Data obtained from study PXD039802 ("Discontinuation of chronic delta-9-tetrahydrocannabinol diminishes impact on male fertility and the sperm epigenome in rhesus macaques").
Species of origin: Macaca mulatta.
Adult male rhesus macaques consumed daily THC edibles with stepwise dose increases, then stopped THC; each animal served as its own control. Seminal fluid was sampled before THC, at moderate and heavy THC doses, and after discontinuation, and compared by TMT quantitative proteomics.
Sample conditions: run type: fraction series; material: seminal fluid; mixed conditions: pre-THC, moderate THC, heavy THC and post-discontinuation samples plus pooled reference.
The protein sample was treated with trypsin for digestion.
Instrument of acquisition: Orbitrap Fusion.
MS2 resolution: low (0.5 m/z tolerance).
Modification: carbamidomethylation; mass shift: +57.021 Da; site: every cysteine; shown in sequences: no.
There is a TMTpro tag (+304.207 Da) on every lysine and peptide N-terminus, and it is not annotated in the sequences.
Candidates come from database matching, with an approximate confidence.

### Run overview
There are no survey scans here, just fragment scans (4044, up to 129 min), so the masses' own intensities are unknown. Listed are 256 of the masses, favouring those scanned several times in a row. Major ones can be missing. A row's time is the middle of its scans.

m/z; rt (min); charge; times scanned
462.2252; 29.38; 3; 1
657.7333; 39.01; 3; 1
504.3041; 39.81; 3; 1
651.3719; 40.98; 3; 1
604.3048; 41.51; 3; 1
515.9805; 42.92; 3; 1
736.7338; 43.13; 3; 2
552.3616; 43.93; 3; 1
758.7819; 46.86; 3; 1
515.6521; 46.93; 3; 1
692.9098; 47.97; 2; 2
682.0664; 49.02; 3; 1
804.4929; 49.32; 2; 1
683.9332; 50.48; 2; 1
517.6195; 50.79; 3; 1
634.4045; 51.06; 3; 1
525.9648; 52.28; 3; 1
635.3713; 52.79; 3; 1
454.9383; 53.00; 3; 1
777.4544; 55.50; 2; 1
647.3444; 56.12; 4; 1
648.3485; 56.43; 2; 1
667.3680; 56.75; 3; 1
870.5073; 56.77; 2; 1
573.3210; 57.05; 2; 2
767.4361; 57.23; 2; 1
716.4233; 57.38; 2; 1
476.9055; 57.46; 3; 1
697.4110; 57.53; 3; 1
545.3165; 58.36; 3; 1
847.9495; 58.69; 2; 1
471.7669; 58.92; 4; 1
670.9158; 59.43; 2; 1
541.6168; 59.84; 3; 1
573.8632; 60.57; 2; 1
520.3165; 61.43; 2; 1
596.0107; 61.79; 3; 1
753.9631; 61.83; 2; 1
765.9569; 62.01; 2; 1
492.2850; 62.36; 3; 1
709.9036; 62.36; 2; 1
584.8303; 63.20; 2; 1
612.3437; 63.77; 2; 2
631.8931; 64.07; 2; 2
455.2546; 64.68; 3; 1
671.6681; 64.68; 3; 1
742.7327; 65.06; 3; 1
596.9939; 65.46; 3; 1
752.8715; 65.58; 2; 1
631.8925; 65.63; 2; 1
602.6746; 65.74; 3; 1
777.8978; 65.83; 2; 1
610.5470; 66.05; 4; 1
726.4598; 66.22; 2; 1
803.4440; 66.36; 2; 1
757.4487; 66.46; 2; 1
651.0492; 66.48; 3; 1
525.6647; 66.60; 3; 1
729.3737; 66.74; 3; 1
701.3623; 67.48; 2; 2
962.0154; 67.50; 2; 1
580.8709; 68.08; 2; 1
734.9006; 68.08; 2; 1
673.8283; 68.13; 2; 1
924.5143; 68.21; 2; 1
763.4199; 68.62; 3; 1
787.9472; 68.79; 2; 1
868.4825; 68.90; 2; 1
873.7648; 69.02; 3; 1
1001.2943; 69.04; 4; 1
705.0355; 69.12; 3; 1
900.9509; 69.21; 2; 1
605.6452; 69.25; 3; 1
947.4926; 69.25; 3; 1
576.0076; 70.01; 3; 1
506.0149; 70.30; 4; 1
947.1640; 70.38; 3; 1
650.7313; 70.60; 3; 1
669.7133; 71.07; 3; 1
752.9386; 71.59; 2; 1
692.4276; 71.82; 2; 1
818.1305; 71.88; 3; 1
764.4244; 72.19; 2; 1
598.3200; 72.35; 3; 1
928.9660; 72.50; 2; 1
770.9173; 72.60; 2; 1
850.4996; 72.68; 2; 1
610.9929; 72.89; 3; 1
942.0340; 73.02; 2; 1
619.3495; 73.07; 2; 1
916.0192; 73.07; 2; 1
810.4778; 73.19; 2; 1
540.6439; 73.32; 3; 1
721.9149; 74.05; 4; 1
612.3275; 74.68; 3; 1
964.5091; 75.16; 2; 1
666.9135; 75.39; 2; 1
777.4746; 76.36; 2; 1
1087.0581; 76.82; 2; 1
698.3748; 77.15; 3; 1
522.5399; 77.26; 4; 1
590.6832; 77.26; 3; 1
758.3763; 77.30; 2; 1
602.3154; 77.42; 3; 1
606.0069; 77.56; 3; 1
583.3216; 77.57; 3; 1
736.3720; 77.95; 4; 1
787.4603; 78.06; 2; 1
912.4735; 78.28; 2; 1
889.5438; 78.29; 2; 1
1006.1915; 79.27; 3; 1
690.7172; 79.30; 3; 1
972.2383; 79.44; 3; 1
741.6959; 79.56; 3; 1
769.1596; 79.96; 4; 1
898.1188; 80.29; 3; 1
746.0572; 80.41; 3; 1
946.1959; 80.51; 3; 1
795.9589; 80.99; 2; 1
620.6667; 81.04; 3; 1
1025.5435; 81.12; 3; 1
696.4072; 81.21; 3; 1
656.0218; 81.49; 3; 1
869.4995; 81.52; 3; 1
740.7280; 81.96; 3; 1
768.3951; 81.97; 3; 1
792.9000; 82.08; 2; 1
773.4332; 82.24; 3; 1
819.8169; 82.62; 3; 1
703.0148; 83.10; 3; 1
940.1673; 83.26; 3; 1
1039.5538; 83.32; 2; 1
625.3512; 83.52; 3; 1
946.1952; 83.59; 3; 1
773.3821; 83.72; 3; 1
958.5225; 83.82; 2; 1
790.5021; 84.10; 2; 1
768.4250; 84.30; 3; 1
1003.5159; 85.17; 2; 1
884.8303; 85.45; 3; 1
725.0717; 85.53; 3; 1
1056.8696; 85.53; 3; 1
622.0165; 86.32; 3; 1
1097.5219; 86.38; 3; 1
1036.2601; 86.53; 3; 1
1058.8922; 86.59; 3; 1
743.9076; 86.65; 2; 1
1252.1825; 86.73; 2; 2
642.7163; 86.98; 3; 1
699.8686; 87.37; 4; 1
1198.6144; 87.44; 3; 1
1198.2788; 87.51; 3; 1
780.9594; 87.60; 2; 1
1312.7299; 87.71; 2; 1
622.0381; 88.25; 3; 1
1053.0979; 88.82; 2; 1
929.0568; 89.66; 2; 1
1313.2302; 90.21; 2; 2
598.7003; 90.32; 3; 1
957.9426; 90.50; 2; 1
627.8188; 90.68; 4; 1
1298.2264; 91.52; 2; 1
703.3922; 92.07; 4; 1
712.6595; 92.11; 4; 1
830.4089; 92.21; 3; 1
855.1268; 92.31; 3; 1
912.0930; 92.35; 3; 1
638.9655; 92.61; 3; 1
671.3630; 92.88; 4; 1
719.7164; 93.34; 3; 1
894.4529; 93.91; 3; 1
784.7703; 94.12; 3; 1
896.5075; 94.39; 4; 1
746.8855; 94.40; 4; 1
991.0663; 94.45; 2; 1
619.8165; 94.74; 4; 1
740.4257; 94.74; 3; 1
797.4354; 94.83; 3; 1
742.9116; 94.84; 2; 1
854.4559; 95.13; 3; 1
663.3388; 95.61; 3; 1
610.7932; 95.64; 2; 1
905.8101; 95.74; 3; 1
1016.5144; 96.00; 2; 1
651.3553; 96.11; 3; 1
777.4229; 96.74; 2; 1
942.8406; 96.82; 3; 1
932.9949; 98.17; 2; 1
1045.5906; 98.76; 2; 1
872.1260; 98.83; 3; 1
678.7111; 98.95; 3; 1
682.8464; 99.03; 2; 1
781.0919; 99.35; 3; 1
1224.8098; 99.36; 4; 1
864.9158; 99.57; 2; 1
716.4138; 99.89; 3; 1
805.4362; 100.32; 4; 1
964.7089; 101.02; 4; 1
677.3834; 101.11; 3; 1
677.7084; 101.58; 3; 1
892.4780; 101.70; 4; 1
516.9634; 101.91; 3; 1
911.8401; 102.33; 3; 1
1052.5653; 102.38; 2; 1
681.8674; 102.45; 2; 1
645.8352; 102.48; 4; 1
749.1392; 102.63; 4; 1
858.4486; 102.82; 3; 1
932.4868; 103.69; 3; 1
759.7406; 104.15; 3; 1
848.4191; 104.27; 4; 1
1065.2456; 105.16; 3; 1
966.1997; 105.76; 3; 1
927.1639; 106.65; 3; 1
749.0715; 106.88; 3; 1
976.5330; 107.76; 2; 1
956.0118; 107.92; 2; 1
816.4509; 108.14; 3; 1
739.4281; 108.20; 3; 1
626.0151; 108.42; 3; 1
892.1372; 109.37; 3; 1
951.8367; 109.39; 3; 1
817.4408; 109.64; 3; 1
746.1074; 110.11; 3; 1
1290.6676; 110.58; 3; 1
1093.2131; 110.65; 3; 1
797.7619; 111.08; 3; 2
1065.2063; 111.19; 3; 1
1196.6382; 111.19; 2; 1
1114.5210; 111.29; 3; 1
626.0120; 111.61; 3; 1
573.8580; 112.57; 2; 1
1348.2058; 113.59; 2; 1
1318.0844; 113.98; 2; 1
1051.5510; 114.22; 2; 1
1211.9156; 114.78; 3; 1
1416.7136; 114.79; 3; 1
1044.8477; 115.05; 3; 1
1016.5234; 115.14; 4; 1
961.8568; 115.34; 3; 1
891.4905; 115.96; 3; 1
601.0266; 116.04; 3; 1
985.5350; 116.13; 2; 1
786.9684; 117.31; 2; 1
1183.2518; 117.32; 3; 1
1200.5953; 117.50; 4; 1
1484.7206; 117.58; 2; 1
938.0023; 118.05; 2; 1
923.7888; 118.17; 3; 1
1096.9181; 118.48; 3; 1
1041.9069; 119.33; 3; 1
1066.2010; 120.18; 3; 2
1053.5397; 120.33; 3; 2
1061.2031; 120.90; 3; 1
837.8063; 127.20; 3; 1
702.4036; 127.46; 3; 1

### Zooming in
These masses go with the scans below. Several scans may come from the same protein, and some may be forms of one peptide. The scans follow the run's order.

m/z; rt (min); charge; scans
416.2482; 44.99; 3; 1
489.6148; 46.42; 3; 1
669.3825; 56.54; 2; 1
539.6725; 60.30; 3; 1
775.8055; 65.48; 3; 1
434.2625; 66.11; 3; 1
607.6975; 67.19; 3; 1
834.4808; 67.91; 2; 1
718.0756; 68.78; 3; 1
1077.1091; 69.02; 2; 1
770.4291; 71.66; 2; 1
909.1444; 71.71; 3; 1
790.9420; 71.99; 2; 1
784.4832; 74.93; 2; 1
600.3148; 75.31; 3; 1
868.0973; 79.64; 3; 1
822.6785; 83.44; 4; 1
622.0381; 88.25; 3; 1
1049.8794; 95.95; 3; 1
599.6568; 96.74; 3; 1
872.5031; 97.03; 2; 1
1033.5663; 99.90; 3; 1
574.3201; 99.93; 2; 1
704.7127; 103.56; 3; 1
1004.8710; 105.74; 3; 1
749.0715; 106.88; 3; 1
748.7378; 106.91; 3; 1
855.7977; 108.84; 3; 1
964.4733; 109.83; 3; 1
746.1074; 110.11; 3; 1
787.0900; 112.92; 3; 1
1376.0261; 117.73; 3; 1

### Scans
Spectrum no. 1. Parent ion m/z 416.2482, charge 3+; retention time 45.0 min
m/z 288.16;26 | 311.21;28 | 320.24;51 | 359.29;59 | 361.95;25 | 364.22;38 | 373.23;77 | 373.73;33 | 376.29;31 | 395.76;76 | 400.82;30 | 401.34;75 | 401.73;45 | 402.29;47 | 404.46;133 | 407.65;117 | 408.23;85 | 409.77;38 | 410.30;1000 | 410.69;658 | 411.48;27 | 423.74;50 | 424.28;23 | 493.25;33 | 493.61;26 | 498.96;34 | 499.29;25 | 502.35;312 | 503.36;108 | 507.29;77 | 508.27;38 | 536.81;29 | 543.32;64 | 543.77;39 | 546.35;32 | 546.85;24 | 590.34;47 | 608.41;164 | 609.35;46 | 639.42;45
Peak identities:
288.16 → y2
320.24 → y5 2+
376.29 → b1
401.34 → y3
410.30 → parent-H2O 3+
502.35 → y4
503.36 → y4 M+1
507.29 → b2
590.34 → b3-H2O
608.41 → b3
609.35 → b3 M+1
639.42 → y5
First choice: AMTHTILR 99%

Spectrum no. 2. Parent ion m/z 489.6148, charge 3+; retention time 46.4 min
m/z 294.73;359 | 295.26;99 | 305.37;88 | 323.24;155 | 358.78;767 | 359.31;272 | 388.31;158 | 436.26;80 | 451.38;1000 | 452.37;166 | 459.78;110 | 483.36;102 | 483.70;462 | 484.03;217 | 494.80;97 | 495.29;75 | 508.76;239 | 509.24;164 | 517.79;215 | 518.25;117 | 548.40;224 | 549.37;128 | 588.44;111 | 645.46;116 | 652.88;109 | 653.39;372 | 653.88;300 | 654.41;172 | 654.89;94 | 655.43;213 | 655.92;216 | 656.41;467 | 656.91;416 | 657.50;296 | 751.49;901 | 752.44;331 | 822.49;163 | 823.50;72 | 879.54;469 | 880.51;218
Peak identities:
294.73 → y2 2+
323.24 → y3 2+
358.78 → y4 2+
436.26 → b1
451.38 → y1
452.37 → y1 M+1
459.78 → y6 2+
483.70 → parent-H2O 3+
508.76 → b7 2+
588.44 → y2
645.46 → y3
751.49 → b4
752.44 → b4 M+1
822.49 → b5
823.50 → b5 M+1
879.54 → b6
880.51 → b6 M+1
First choice: MLSDAGHK 99%

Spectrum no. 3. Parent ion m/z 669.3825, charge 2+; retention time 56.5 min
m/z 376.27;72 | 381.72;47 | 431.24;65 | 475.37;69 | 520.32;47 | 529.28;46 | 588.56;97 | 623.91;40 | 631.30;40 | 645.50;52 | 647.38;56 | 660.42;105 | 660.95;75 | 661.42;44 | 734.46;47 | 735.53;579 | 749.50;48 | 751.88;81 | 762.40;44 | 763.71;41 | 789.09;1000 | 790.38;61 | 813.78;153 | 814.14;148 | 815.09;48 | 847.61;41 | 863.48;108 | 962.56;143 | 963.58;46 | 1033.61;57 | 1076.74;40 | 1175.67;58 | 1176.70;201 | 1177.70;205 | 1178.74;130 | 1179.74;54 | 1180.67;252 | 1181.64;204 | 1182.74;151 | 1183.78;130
Peak identities:
376.27 → b1
475.37 → b2
660.42 → parent-H2O 2+
734.46 → b4
847.61 → b5
863.48 → y8
962.56 → y9
963.58 → y9 M+1
1076.74 → b8
First choice: AVCVLTGASR 90%

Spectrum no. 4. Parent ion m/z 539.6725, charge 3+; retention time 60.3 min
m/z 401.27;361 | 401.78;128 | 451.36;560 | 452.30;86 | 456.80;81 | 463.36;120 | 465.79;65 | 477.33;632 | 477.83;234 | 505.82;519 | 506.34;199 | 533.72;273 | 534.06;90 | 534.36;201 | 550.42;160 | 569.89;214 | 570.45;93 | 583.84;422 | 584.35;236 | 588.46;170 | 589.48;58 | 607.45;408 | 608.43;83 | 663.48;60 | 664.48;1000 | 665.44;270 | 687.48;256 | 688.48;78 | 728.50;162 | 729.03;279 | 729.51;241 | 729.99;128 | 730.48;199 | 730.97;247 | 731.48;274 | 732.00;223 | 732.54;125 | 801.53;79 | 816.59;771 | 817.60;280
Peak identities:
401.27 → y5 2+
451.36 → y1
452.30 → y1 M+1
465.79 → y6 2+
477.33 → b6 2+
505.82 → b7 2+
550.42 → y2
570.45 → b3-H2O
583.84 → b9 2+
588.46 → b3
607.45 → y3
608.43 → y3 M+1
664.48 → y4
665.44 → y4 M+1
687.48 → b4
688.48 → b4 M+1
801.53 → y5
816.59 → b5
817.60 → b5 M+1
First choice: IGLVEHGGVK 99%

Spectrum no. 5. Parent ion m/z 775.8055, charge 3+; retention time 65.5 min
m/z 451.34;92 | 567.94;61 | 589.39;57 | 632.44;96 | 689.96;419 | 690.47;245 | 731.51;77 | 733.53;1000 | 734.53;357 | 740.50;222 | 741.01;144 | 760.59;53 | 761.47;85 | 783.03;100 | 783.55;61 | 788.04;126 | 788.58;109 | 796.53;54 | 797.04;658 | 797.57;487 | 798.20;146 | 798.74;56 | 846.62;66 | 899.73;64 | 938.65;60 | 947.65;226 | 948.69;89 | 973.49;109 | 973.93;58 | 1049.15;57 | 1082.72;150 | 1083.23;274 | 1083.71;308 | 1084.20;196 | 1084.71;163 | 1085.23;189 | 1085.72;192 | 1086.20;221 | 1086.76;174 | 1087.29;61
Peak identities:
451.34 → y1
567.94 → b6 2+
589.39 → b4
632.44 → b7 2+
689.96 → b8 2+
731.51 → b9-H2O 2+
733.53 → y4
734.53 → y4 M+1
740.50 → b9 2+
788.04 → b10-H2O 2+
797.04 → b10 2+
846.62 → y5
947.65 → y6
948.69 → y6 M+1
First choice: GGAVLKEDTLPGQK 99%

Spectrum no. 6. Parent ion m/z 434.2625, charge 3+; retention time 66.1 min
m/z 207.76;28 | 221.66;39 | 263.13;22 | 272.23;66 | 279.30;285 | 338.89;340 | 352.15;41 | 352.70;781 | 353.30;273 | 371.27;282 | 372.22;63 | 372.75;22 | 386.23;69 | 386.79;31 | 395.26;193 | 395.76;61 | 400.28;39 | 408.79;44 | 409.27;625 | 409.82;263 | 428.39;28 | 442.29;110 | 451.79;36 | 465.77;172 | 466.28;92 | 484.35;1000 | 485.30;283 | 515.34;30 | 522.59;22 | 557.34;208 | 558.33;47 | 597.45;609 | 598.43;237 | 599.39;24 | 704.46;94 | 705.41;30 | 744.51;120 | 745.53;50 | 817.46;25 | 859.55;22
Peak identities:
221.66 → b1 2+
272.23 → y2
279.30 → b2 2+
352.70 → b3 2+
353.30 → y3-H2O
371.27 → y3
372.22 → y3 M+1
372.75 → y6 2+
400.28 → b4-H2O 2+
409.27 → b4 2+
442.29 → b1
465.77 → b5 2+
484.35 → y4
485.30 → y4 M+1
515.34 → b6 2+
557.34 → b2
558.33 → b2 M+1
597.45 → y5
598.43 → y5 M+1
704.46 → b3
705.41 → b3 M+1
744.51 → y6
745.53 → y6 M+1
817.46 → b4
859.55 → y7
First choice: HDFLLVPR 99%

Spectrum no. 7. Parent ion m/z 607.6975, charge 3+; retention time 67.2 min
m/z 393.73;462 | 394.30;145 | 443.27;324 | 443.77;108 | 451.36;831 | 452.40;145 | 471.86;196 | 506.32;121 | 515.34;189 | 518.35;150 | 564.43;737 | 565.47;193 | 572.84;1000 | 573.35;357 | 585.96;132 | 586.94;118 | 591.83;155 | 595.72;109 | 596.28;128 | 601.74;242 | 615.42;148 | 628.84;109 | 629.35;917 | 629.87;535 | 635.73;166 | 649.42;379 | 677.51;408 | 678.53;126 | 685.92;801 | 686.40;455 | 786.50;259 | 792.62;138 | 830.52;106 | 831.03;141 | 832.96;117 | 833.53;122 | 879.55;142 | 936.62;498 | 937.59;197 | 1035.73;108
Peak identities:
393.73 → b5 2+
443.27 → b6 2+
451.36 → y1
452.40 → y1 M+1
471.86 → b7 2+
506.32 → b8-H2O 2+
515.34 → b8 2+
518.35 → y7 2+ or b3-H2O
564.43 → y2
565.47 → y2 M+1
572.84 → b9 2+
601.74 → parent-H2O 3+
629.35 → b10 2+
649.42 → b4
677.51 → y3
678.53 → y3 M+1
685.92 → b11 2+
786.50 → b5
792.62 → y4
879.55 → y5
936.62 → y6
937.59 → y6 M+1
1035.73 → y7
First choice: GSSLHVGSDLLK 99%

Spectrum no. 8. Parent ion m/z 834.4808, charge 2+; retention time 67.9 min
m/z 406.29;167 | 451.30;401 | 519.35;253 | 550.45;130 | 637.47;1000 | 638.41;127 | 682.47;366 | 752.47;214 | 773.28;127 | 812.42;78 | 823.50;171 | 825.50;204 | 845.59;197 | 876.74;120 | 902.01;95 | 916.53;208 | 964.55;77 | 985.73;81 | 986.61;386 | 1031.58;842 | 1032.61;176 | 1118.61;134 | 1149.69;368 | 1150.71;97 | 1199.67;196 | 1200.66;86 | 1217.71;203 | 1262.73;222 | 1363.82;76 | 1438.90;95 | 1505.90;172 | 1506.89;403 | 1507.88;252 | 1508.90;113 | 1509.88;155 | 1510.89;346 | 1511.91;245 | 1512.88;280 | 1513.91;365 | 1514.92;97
Peak identities:
406.29 → b1
451.30 → y1
519.35 → b2
550.45 → y2
637.47 → y3
638.41 → y3 M+1
682.47 → b3
752.47 → y4
823.50 → y5
825.50 → parent-H2O 2+
845.59 → b4
916.53 → b5
986.61 → y6
1031.58 → b6
1032.61 → b6 M+1
1118.61 → b7
1149.69 → y7
1150.71 → y7 M+1
1199.67 → b8-H2O
1200.66 → b8-H2O M+1
1217.71 → b8
1262.73 → y8
First choice: TIYYADSVK 99%

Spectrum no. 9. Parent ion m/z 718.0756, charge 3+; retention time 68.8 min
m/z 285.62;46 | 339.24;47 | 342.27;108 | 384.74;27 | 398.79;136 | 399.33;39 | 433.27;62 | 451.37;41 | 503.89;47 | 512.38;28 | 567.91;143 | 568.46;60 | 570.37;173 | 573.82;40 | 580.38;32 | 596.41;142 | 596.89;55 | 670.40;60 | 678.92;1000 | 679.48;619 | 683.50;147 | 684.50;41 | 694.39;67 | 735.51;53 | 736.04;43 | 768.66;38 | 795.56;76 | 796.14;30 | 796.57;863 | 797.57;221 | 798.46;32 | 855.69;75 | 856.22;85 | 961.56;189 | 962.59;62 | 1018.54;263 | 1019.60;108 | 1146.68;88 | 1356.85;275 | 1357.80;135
Peak identities:
342.27 → b4 2+
398.79 → b5 2+
433.27 → b2
503.89 → b7 2+
567.91 → b8 2+
570.37 → b3
573.82 → y11 2+
596.41 → b9 2+
678.92 → y13 2+
683.50 → b4
684.50 → b4 M+1
694.39 → y6
735.51 → y14 2+
768.66 → a5
796.57 → b5
797.57 → b5 M+1
961.56 → y9
962.59 → y9 M+1
1018.54 → y10
1019.60 → y10 M+1
1146.68 → y11
1356.85 → y13
1357.80 → y13 M+1
First choice: AGHIIPLQGPGLTTTESR 90%

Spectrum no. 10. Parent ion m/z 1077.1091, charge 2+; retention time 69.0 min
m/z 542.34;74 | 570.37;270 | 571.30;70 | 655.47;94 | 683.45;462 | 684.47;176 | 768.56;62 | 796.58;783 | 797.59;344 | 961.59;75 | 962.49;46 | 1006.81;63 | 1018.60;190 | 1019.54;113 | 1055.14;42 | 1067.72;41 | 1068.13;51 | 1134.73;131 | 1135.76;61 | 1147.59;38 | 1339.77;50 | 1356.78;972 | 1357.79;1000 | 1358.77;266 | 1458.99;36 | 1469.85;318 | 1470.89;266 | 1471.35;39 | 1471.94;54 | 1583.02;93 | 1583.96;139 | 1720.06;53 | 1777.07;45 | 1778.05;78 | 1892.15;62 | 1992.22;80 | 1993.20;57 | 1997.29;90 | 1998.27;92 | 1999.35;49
Peak identities:
542.34 → a3
570.37 → b3
571.30 → b3 M+1
655.47 → a4
683.45 → b4
684.47 → b4 M+1
768.56 → a5
796.58 → b5
797.59 → b5 M+1
961.59 → y9
962.49 → y9 M+1
1006.81 → b7
1018.60 → y10
1019.54 → y10 M+1
1067.72 → parent-H2O 2+
1134.73 → b8
1135.76 → b8 M+1
1339.77 → y13-NH3
1356.78 → y13
1357.79 → y13 M+1
1458.99 → b12
1469.85 → y14
1470.89 → y14 M+1
1583.02 → y15
1720.06 → y16
1777.07 → y17
First choice: AGHIIPLQGPGLTTTESR with an M+1 precursor 99%

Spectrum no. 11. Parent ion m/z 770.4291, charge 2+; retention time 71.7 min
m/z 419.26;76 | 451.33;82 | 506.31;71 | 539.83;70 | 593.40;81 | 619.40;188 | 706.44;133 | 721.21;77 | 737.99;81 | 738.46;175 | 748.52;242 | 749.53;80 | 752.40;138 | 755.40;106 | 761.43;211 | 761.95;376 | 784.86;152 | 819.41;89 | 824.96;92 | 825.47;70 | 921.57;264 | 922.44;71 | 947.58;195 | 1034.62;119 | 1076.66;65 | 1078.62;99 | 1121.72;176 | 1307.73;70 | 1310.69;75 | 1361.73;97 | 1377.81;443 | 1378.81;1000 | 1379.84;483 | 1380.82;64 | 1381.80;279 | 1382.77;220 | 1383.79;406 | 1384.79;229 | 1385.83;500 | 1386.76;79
Peak identities:
419.26 → b1
506.31 → b2
593.40 → y5
619.40 → b3
706.44 → b4
761.43 → parent-H2O 2+
819.41 → b5
921.57 → y8
922.44 → y8 M+1
947.58 → b6
1034.62 → y9
1078.62 → b7
1121.72 → y10
First choice: NSLSLQMSSLR 99%

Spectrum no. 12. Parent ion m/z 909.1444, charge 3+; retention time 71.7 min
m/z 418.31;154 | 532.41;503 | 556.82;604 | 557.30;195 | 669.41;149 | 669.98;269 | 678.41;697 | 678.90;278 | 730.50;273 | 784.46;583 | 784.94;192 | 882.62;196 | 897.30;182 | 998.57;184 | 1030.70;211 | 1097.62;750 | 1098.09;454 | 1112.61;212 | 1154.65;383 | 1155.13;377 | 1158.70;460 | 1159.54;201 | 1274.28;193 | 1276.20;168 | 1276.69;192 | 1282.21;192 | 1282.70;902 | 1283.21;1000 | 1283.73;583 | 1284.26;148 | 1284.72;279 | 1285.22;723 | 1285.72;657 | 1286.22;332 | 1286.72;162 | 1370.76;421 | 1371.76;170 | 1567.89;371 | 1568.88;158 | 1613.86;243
Peak identities:
418.31 → b1
532.41 → b2
556.82 → y7 2+
669.41 → y9-H2O 2+
678.41 → y9 2+
730.50 → b4
784.46 → y11 2+
882.62 → y5
998.57 → y14 2+
1030.70 → b6
1097.62 → y16 2+
1112.61 → y7
1154.65 → y17 2+
1158.70 → b7
1159.54 → b7 M+1
1276.20 → b17 2+
1370.76 → b9
1371.76 → b9 M+1
1567.89 → y11
1568.88 → y11 M+1
1613.86 → b11
First choice: LNPTWNQPDQDTEAGFKR 99%

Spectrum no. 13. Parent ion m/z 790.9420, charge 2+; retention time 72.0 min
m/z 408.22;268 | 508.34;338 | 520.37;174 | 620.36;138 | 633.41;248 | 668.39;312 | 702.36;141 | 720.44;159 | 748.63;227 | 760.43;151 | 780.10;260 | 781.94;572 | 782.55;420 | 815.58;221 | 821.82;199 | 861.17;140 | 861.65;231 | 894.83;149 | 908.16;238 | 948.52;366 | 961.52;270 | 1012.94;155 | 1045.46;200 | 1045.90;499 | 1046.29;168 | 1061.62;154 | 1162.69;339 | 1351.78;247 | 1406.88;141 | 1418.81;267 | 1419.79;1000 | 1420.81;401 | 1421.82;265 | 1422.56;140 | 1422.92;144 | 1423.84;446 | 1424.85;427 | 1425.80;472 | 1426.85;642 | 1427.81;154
Peak identities:
520.37 → b2
620.36 → y5
633.41 → b3
702.36 → b4-H2O
720.44 → b4
748.63 → y6
781.94 → parent-H2O 2+
815.58 → b5-H2O
861.65 → y7
948.52 → y8
961.52 → b6
1061.62 → y9
1162.69 → y10
1406.88 → b10
First choice: NTLSLQMNSLR 99%

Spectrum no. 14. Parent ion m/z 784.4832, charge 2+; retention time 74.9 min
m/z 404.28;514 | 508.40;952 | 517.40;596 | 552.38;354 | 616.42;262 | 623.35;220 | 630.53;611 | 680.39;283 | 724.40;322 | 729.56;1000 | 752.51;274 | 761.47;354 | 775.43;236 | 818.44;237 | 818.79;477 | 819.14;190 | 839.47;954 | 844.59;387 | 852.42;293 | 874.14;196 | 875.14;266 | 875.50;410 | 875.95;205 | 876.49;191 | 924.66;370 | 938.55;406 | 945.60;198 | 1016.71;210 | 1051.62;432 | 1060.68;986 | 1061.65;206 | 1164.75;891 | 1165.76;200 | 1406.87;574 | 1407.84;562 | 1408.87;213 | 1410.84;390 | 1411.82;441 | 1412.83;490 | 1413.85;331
Peak identities:
404.28 → b1
508.40 → y2
517.40 → b2
623.35 → y3
630.53 → b3
729.56 → b4
752.51 → y4
775.43 → parent-H2O 2+
839.47 → y5
938.55 → y6
945.60 → b6
1051.62 → y7
1060.68 → b7
1061.65 → b7 M+1
1164.75 → y8
1165.76 → y8 M+1
First choice: VLLVSEDGK 99%

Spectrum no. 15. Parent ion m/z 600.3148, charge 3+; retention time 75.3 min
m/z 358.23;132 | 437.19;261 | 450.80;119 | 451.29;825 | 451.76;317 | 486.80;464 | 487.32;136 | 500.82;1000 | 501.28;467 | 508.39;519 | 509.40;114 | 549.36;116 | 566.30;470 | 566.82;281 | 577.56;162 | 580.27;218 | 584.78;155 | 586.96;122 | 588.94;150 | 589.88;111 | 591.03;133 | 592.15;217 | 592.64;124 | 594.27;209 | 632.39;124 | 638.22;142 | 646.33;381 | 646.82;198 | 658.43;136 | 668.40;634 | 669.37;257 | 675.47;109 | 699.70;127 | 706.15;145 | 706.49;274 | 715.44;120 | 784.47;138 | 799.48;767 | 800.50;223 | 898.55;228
Peak identities:
358.23 → b4 2+
451.29 → y1 or b5 2+
500.82 → b6 2+
508.39 → y2
509.40 → y2 M+1
566.30 → b7 2+
646.33 → b8 2+
658.43 → b3
668.40 → y3
669.37 → y3 M+1
715.44 → b4
799.48 → y4
800.50 → y4 M+1
898.55 → y5
First choice: SEHGWVMCGK 99%

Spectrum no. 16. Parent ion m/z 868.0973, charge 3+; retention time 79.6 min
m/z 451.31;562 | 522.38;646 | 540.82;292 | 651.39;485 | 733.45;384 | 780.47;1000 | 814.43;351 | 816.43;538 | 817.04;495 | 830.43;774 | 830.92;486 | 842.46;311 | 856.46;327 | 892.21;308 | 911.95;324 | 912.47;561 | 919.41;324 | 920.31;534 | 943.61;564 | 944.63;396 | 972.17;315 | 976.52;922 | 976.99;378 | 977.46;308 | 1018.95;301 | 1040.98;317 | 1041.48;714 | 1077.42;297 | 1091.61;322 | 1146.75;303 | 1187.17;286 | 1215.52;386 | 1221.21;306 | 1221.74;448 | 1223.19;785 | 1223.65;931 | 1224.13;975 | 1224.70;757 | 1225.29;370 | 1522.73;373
Peak identities:
451.31 → y1
522.38 → y2
540.82 → y6 2+
651.39 → y3
733.45 → b3
780.47 → y4
830.43 → b11 2+
842.46 → y12 2+
911.95 → b12 2+
919.41 → b4
943.61 → y5
944.63 → y5 M+1
976.52 → b5 or b13 2+
1040.98 → b14 2+
1146.75 → b7
1522.73 → b10
First choice: NWQWGGLTCDHYEEAK 99%

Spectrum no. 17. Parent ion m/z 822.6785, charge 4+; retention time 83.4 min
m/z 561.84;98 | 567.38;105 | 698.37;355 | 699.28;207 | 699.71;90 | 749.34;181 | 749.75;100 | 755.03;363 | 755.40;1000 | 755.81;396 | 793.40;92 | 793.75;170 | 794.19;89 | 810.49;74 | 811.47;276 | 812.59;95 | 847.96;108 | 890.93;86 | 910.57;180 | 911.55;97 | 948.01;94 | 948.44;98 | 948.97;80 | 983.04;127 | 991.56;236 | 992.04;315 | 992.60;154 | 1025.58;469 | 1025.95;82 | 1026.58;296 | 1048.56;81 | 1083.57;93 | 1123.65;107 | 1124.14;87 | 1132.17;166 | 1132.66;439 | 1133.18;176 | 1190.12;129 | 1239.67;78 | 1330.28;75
Peak identities:
561.84 → b7 2+
567.38 → b2
698.37 → b3
699.28 → b3 M+1
755.40 → y21 3+
793.75 → y22 3+
810.49 → y14-H2O 2+
811.47 → b4
812.59 → b4 M+1
847.96 → y15 2+
910.57 → b5
911.55 → b5 M+1
948.44 → y17 2+
991.56 → y18 2+
1025.58 → b6
1083.57 → y20 2+
1132.17 → y21 2+
1133.18 → b19-H2O 2+
First choice: YVMIVDPAISISGPAGSYR[Deamidated]PYDEGLRR 15%; YVMIVDPAISISGPAGSYRPYDEGLR[Deamidated]R 15%

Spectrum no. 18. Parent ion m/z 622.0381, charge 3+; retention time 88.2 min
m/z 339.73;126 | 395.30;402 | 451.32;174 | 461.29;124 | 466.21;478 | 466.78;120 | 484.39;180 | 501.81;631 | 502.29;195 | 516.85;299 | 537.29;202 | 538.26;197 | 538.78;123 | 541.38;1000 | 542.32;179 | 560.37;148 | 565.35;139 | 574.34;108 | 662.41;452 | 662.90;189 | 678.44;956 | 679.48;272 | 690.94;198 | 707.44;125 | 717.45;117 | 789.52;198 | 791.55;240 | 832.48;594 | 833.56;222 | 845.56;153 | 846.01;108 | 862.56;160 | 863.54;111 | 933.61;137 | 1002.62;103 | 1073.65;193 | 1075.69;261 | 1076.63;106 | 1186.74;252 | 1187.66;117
Peak identities:
339.73 → y6 2+
461.29 → a2
466.21 → b6 2+ or y4-H2O
484.39 → y4
501.81 → b7 2+
516.85 → y10 2+
537.29 → b8 2+
541.38 → y5
542.32 → y5 M+1
565.35 → y11-H2O 2+
574.34 → y11 2+
662.41 → b10 2+
678.44 → y6
679.48 → y6 M+1
690.94 → b11 2+
717.45 → b4
791.55 → y7
832.48 → b5
833.56 → b5 M+1
845.56 → b14 2+ or y8-NH3
862.56 → y8
863.54 → y8 M+1
933.61 → y9
1002.62 → b7
1073.65 → b8
1186.74 → b9
1187.66 → b9 M+1
First choice: LALDDVAALHGPLVR 99%

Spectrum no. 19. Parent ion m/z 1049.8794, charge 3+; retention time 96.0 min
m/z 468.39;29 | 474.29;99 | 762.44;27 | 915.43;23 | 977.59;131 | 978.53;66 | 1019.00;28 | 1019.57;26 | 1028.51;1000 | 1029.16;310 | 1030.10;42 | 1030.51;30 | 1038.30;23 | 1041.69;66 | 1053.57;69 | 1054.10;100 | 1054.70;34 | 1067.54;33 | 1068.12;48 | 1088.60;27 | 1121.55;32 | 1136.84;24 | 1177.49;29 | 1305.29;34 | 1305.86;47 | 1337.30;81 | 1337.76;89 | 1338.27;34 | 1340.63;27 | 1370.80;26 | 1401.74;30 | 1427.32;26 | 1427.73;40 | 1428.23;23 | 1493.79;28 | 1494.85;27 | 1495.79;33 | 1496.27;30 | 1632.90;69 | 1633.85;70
Peak identities:
468.39 → b1
474.29 → y4
1041.69 → b6
1053.57 → y20 2+
1337.30 → b22 2+
1401.74 → b23 2+
First choice: YVM[Oxidation]IVDPAISISGPAGSYRPYDEGLR with an M+1 precursor 55%

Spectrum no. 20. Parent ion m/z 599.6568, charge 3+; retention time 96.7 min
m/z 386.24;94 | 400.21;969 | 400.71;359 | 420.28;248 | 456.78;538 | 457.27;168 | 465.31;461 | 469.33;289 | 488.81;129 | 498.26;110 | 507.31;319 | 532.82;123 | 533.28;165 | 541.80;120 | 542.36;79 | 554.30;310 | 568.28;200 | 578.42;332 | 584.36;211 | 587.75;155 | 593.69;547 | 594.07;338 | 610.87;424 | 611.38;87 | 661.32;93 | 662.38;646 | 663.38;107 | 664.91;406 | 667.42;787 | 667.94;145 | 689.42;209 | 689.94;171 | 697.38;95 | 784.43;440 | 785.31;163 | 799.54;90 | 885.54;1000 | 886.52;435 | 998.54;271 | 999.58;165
Peak identities:
400.21 → b4 2+
420.28 → b1
456.78 → b5 2+
469.33 → y3
507.31 → b6 2+
533.28 → b2
541.80 → b7-H2O 2+
568.28 → y9 2+
584.36 → y4
593.69 → parent-H2O 3+
662.38 → b3
663.38 → b3 M+1
664.91 → b9 2+
689.42 → y11 2+
697.38 → y5
784.43 → y6
785.31 → y6 M+1
799.54 → b4
885.54 → y7
886.52 → y7 M+1
998.54 → y8
999.58 → y8 M+1
First choice: DIEHLTSLDFFR 99%

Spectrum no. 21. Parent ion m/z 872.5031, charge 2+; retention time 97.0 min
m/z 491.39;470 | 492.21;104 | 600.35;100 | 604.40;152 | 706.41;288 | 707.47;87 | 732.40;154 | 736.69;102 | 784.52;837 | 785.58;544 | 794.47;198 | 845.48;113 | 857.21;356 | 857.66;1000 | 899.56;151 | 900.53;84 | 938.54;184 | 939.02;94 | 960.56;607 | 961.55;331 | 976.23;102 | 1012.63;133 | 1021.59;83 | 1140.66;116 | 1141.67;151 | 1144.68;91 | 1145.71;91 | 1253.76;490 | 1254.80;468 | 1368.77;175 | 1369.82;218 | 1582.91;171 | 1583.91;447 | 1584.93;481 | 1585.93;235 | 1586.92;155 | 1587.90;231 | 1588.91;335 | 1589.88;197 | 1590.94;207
Peak identities:
491.39 → b2
492.21 → b2 M+1
600.35 → y6
604.40 → b3
732.40 → b4
784.52 → y8
785.58 → y8 M+1
845.48 → b5
899.56 → y9
900.53 → y9 M+1
960.56 → b6
961.55 → b6 M+1
1012.63 → y10
1140.66 → y11
1144.68 → b8
1253.76 → y12
1254.80 → y12 M+1
1368.77 → y13
First choice: ADIQLDALLSGAPR 99%

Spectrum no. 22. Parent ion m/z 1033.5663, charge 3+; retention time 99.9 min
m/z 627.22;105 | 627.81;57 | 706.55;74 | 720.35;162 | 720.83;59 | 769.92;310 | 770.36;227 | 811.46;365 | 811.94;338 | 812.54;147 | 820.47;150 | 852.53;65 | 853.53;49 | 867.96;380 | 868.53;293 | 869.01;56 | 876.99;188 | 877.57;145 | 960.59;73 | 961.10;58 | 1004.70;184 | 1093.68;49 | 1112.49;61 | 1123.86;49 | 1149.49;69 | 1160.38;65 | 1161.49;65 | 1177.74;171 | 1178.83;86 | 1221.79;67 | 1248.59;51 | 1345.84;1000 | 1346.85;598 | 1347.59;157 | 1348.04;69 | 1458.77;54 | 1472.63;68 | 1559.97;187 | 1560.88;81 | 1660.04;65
Peak identities:
627.22 → b9 2+
720.35 → b10 2+
769.92 → b11 2+
811.46 → b12-H2O 2+
820.47 → b12 2+
867.96 → b13-H2O 2+
876.99 → b13 2+
961.10 → b15 2+
1177.74 → y10
1178.83 → y10 M+1
1221.79 → b20-H2O 2+
1345.84 → y12
1346.85 → y12 M+1
1458.77 → y13
1559.97 → y14
1560.88 → y14 M+1
First choice: EPAIHSEGQWVTLPAPLDTINVHLR with an M+1 precursor 90%

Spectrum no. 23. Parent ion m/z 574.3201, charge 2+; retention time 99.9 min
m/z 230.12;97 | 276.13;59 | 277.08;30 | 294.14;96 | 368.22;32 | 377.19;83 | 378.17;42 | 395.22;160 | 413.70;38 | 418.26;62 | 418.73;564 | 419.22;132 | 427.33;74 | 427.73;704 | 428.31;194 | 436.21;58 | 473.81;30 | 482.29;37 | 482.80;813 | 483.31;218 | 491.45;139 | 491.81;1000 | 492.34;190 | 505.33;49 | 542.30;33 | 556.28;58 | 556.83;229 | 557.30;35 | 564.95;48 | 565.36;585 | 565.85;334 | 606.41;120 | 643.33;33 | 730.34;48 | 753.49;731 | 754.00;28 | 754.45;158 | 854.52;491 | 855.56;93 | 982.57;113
Peak identities: none
First choice: not identified

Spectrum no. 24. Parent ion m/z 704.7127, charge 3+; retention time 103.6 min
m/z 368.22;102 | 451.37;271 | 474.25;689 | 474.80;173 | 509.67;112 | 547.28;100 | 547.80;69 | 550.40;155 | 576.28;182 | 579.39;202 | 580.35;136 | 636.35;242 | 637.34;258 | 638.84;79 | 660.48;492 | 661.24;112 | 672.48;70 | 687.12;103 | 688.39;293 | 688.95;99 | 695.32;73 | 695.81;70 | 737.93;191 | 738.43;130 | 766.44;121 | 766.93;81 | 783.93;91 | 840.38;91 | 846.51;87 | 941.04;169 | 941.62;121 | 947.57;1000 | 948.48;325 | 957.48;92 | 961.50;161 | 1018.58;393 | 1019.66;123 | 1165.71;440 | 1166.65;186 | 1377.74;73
Peak identities:
368.22 → y7 2+
474.25 → y9 2+
547.28 → b2
547.80 → y10 2+
576.28 → y11 2+
579.39 → y5
636.35 → y6
660.48 → b3
846.51 → b4
941.04 → b14 2+
947.57 → y9
948.48 → y9 M+1
961.50 → b5
1018.58 → b6
1019.66 → b6 M+1
1165.71 → b7
1166.65 → b7 M+1
1377.74 → b9
First choice: LEIWDGFPDVGPHIGR 99%

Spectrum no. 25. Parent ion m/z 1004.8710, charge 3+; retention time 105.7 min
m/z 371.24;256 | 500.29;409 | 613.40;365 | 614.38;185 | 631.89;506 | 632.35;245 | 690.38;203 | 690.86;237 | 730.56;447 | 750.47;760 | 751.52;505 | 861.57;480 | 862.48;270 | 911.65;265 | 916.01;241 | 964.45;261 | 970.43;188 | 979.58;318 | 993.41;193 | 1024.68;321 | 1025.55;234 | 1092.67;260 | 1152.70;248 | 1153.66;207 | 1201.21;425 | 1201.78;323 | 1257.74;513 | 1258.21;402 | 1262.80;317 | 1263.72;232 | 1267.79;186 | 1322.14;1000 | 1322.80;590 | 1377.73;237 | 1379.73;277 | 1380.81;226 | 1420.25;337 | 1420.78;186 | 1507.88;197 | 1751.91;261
Peak identities:
371.24 → y3
500.29 → y4
613.40 → y5
614.38 → y5 M+1
631.89 → y11 2+
690.38 → b9 2+
730.56 → b4
750.47 → y6
861.57 → b5
862.48 → b5 M+1
1024.68 → b6
1092.67 → y9
1152.70 → b7
1153.66 → b7 M+1
1262.80 → y21 2+ or y11
1322.14 → b20 2+
1377.73 → y12
1379.73 → b9
1380.81 → b9 M+1
1507.88 → b10
First choice: AIQIMYQNLQQDGLENVHLEPVR 99%

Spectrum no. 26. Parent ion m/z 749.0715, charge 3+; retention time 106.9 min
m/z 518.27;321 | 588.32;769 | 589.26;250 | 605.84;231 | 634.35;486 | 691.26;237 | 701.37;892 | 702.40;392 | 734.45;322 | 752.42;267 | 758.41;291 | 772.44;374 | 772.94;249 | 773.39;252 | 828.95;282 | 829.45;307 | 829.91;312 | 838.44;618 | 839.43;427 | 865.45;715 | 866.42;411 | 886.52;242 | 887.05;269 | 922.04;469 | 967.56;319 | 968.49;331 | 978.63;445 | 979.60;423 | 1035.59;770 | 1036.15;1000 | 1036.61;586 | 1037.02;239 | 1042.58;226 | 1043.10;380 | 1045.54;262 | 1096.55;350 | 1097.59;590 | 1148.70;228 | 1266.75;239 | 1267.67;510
Peak identities:
589.26 → y5
605.84 → y10 2+
634.35 → y11 2+
691.26 → y12 2+
702.40 → y6
752.42 → b4
772.44 → b11 2+
829.45 → b12 2+
839.43 → y7
865.45 → b5
866.42 → b5 M+1
886.52 → b13 2+
968.49 → y8
978.63 → b15 2+ or b6
1035.59 → b7
1036.15 → b16 2+
1097.59 → y9
1148.70 → b8
1267.67 → y11
First choice: VCSTLLGLEEHLN[Deamidated]ALDR 60%

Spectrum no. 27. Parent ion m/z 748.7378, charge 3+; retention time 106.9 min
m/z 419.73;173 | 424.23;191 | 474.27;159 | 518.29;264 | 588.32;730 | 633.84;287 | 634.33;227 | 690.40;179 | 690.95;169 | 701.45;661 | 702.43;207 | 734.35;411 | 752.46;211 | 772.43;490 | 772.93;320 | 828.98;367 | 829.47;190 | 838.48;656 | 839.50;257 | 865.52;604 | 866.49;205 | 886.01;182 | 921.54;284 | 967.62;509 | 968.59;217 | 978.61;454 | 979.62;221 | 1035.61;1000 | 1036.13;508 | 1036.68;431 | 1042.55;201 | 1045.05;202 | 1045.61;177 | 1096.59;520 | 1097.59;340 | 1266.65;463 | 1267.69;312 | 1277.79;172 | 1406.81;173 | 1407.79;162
Peak identities:
419.73 → y7 2+
474.27 → y4
518.29 → b7 2+
588.32 → y5
633.84 → y11 2+
690.40 → y12 2+
701.45 → y6
702.43 → y6 M+1
752.46 → b4
772.43 → b11 2+
828.98 → b12 2+
838.48 → y7
839.50 → y7 M+1
865.52 → b5
866.49 → b5 M+1
886.01 → b13 2+
967.62 → y8
968.59 → y8 M+1
978.61 → b6
979.62 → b6 M+1
1035.61 → b7 or b16 2+
1096.59 → y9
1097.59 → y9 M+1
1266.65 → y11
1267.69 → y11 M+1
1277.79 → b9
1406.81 → b10
1407.79 → b10 M+1
First choice: VCSTLLGLEEHLNALDR 99%

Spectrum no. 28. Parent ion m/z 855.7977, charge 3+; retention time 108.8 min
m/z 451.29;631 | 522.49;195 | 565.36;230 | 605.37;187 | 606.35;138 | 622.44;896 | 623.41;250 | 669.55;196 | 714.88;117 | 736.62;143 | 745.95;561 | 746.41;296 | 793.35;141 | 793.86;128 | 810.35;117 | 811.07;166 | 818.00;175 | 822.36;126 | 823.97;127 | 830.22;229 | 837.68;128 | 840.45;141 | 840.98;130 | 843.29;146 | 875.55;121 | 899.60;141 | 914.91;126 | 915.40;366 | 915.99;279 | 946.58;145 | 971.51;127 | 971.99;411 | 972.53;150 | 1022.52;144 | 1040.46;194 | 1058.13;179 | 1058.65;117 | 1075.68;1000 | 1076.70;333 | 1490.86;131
Peak identities:
451.29 → y1
522.49 → y2
669.55 → y3
745.95 → y10 2+
810.35 → y11 2+
840.98 → b13 2+
875.55 → b6
946.58 → b7
972.53 → y15-H2O 2+
1058.13 → b17 2+
1075.68 → b8
1076.70 → b8 M+1
1490.86 → y10
First choice: SLVASLAEPDFVM[Oxidation]TDFAK 90%

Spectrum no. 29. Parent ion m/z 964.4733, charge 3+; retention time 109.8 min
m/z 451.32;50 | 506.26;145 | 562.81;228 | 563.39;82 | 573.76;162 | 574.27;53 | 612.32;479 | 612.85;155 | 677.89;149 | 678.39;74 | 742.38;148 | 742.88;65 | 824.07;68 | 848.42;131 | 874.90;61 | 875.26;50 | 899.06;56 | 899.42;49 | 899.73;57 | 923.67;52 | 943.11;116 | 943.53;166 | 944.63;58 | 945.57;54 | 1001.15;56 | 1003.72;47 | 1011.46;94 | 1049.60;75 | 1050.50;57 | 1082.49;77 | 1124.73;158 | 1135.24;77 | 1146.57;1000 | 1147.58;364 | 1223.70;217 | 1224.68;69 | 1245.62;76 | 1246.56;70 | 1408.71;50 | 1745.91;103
Peak identities:
506.26 → a2 or b6 2+
562.81 → b7 2+
573.76 → y10 2+
612.32 → b8 2+
677.89 → b9 2+
742.38 → b10 2+
824.07 → b11 2+
848.42 → b5
1011.46 → b6
1049.60 → y9
1050.50 → y9 M+1
1124.73 → b7
1146.57 → y10
1147.58 → y10 M+1
1223.70 → b8
1224.68 → b8 M+1
1245.62 → y11
1246.56 → y11 M+1
1408.71 → y12
1745.91 → b12
First choice: DNSNLYLVMEYVPGGEM[Oxidation]FSHLR 90%

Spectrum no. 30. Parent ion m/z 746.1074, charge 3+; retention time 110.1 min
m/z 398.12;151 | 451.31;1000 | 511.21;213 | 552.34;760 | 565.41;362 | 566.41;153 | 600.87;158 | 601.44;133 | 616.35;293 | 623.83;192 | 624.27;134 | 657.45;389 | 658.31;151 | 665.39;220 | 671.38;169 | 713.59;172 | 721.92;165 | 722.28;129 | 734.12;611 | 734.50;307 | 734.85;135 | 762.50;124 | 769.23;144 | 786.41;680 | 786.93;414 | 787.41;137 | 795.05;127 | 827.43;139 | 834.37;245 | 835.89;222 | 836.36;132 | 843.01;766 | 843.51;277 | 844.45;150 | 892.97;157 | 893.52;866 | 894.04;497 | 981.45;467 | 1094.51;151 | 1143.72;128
Peak identities:
451.31 → y1
552.34 → y2
600.87 → b11 2+
657.45 → b12 2+
665.39 → y3
721.92 → b13 2+
786.41 → b14 2+
843.01 → b15 2+
893.52 → b16 2+
1143.72 → b10
First choice: VAGALAEAGVGLEEITK 90%

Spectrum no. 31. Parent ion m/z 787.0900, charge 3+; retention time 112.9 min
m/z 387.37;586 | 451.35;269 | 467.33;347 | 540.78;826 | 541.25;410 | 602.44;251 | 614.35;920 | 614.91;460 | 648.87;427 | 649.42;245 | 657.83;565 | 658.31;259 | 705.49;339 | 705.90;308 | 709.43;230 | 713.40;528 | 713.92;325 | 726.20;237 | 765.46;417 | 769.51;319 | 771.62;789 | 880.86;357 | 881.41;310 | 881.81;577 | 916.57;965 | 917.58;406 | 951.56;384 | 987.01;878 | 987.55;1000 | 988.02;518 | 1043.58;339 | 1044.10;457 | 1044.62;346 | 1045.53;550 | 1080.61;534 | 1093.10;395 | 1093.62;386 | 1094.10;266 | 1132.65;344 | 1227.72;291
Peak identities:
387.37 → y3
602.44 → b3
648.87 → b9-H2O 2+
657.83 → b9 2+
713.40 → b10-H2O 2+
765.46 → b4
769.51 → y7-H2O
916.57 → y8
917.58 → y8 M+1
951.56 → b6
987.01 → b15 2+
1043.58 → b16 2+
1045.53 → y9
1080.61 → b7
1093.10 → b17 2+
1132.65 → y10
1227.72 → b8
First choice: SPLYSVEFSEEPFGVIVR 90%

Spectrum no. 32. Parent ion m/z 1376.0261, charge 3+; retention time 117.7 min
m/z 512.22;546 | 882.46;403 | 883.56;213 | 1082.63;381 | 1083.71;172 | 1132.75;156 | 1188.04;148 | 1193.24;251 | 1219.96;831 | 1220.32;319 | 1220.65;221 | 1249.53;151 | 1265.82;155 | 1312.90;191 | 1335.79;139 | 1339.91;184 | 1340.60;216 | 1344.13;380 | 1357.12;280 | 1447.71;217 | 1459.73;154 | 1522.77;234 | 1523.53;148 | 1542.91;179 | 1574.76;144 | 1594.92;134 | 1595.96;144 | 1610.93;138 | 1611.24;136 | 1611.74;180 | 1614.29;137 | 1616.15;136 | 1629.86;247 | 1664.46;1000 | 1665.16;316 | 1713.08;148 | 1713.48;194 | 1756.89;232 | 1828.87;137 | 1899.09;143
Peak identities:
882.46 → y5
883.56 → y5 M+1
1082.63 → y7
1083.71 → y7 M+1
1132.75 → b8
1193.24 → b20 2+
1249.53 → b21 2+
1312.90 → b23-H2O 2+
1340.60 → y22 2+
1447.71 → b11
1522.77 → b26 2+
1594.92 → b12
1610.93 → y12-H2O
1611.74 → y12-NH3
1828.87 → b14
First choice: SN[Deamidated]LDPSNVDSLFYAAQASQALSGCEISISNETK 25%; SNLDPSN[Deamidated]VDSLFYAAQASQALSGCEISISNETK 25%

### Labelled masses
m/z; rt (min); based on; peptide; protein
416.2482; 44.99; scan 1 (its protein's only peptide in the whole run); AMTHTILR; GGT6 (rests on one peptide)
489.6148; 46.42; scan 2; MLSDAGHK; IL4I1
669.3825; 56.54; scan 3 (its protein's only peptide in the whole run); AVCVLTGASR; SPR (rests on one peptide)
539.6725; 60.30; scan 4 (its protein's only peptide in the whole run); IGLVEHGGVK; PLA1A (rests on one peptide)
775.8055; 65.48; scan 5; GGAVLKEDTLPGQK; BSG
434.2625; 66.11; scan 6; HDFLLVPR; GAA
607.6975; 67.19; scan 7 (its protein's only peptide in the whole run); GSSLHVGSDLLK; PLXNB2 (rests on one peptide)
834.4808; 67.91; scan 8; TIYYADSVK; a variant or close relative of Ig-like domain-containing protein (G8F172)
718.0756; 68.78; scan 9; AGHIIPLQGPGLTTTESR; GAA
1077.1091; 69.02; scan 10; AGHIIPLQGPGLTTTESR with an M+1 precursor; GAA
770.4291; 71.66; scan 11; NSLSLQMSSLR; a variant or close relative of Ig-like domain-containing protein (G8F172)
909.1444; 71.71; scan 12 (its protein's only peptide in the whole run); LNPTWNQPDQDTEAGFKR; C12orf10 (rests on one peptide)
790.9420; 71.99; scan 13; NTLSLQMNSLR; Ig-like domain-containing protein (G8F172)
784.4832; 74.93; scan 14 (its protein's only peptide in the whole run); VLLVSEDGK; N-acetyl-D-glucosamine kinase (A0A8J8XGM2) (rests on one peptide)
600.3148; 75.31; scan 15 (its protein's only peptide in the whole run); SEHGWVMCGK; Uncharacterized protein (G7N566) (rests on one peptide)
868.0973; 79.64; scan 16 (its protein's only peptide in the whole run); NWQWGGLTCDHYEEAK; CD163 (rests on one peptide)
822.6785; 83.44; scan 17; YVMIVDPAISISGPAGSYR[Deamidated]PYDEGLRR (only a guess); GAA, if the peptide is right
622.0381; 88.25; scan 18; LALDDVAALHGPLVR; IL4I1
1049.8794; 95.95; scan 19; YVM[Oxidation]IVDPAISISGPAGSYRPYDEGLR with an M+1 precursor (uncertain); GAA, if the peptide is right
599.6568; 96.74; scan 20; DIEHLTSLDFFR; ENPP2
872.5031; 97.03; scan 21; ADIQLDALLSGAPR; BSG
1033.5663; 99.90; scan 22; EPAIHSEGQWVTLPAPLDTINVHLR with an M+1 precursor; GAA
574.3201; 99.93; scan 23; unassigned; -
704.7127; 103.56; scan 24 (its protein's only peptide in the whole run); LEIWDGFPDVGPHIGR; NRP1 (rests on one peptide)
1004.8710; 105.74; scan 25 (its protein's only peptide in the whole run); AIQIMYQNLQQDGLENVHLEPVR; CPQ (rests on one peptide)
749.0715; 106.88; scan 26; VCSTLLGLEEHLN[Deamidated]ALDR (uncertain); TKFC, if the peptide is right
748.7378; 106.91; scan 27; VCSTLLGLEEHLNALDR; TKFC
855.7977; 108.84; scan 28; SLVASLAEPDFVM[Oxidation]TDFAK; UBA1
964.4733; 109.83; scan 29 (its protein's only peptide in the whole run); DNSNLYLVMEYVPGGEM[Oxidation]FSHLR; cAMP-dependent protein kinase (A0A8J8XKD6) (rests on one peptide)
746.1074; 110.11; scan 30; VAGALAEAGVGLEEITK; TKFC
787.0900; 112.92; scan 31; SPLYSVEFSEEPFGVIVR; GAA
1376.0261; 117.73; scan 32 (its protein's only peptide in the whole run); SN[Deamidated]LDPSNVDSLFYAAQASQALSGCEISISNETK (only a guess); Dolichyl-diphosphooligosaccharide--protein glycosyltransferase subunit 2 (G7N4W8), if the peptide is right (rests on one peptide)

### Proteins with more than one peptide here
- Scans 2 and 18: 2 peptides of Amine oxidase (IL4I1, F6PJF4). These scans cover residues 99-106 and 440-454 of its 589 residues.
- Scans 5 and 21: 2 peptides of Basigin (BSG, A0A5F8AUS2). These scans cover residues 216-229 and 255-268 of its 588 residues.
- Scans 6, 9, 10, 22 and 31: 4 peptides of Lysosomal alpha-glucosidase (GAA, F7AD90). These scans cover residues 33-40, 206-223 and 795-837 of its 952 residues. Scans 17 and 19 may belong here too.
- Scans 8, 11 and 13: 3 peptides of Ig-like domain-containing protein (EGK_21453, G8F172) or of its close relatives.
- Scans 27 and 30: 2 peptides of Triokinase/FMN cyclase (TKFC, A0A1D5QHT8). These scans cover residues 163-179 and 381-397 of its 598 residues. Scan 26 may belong here too.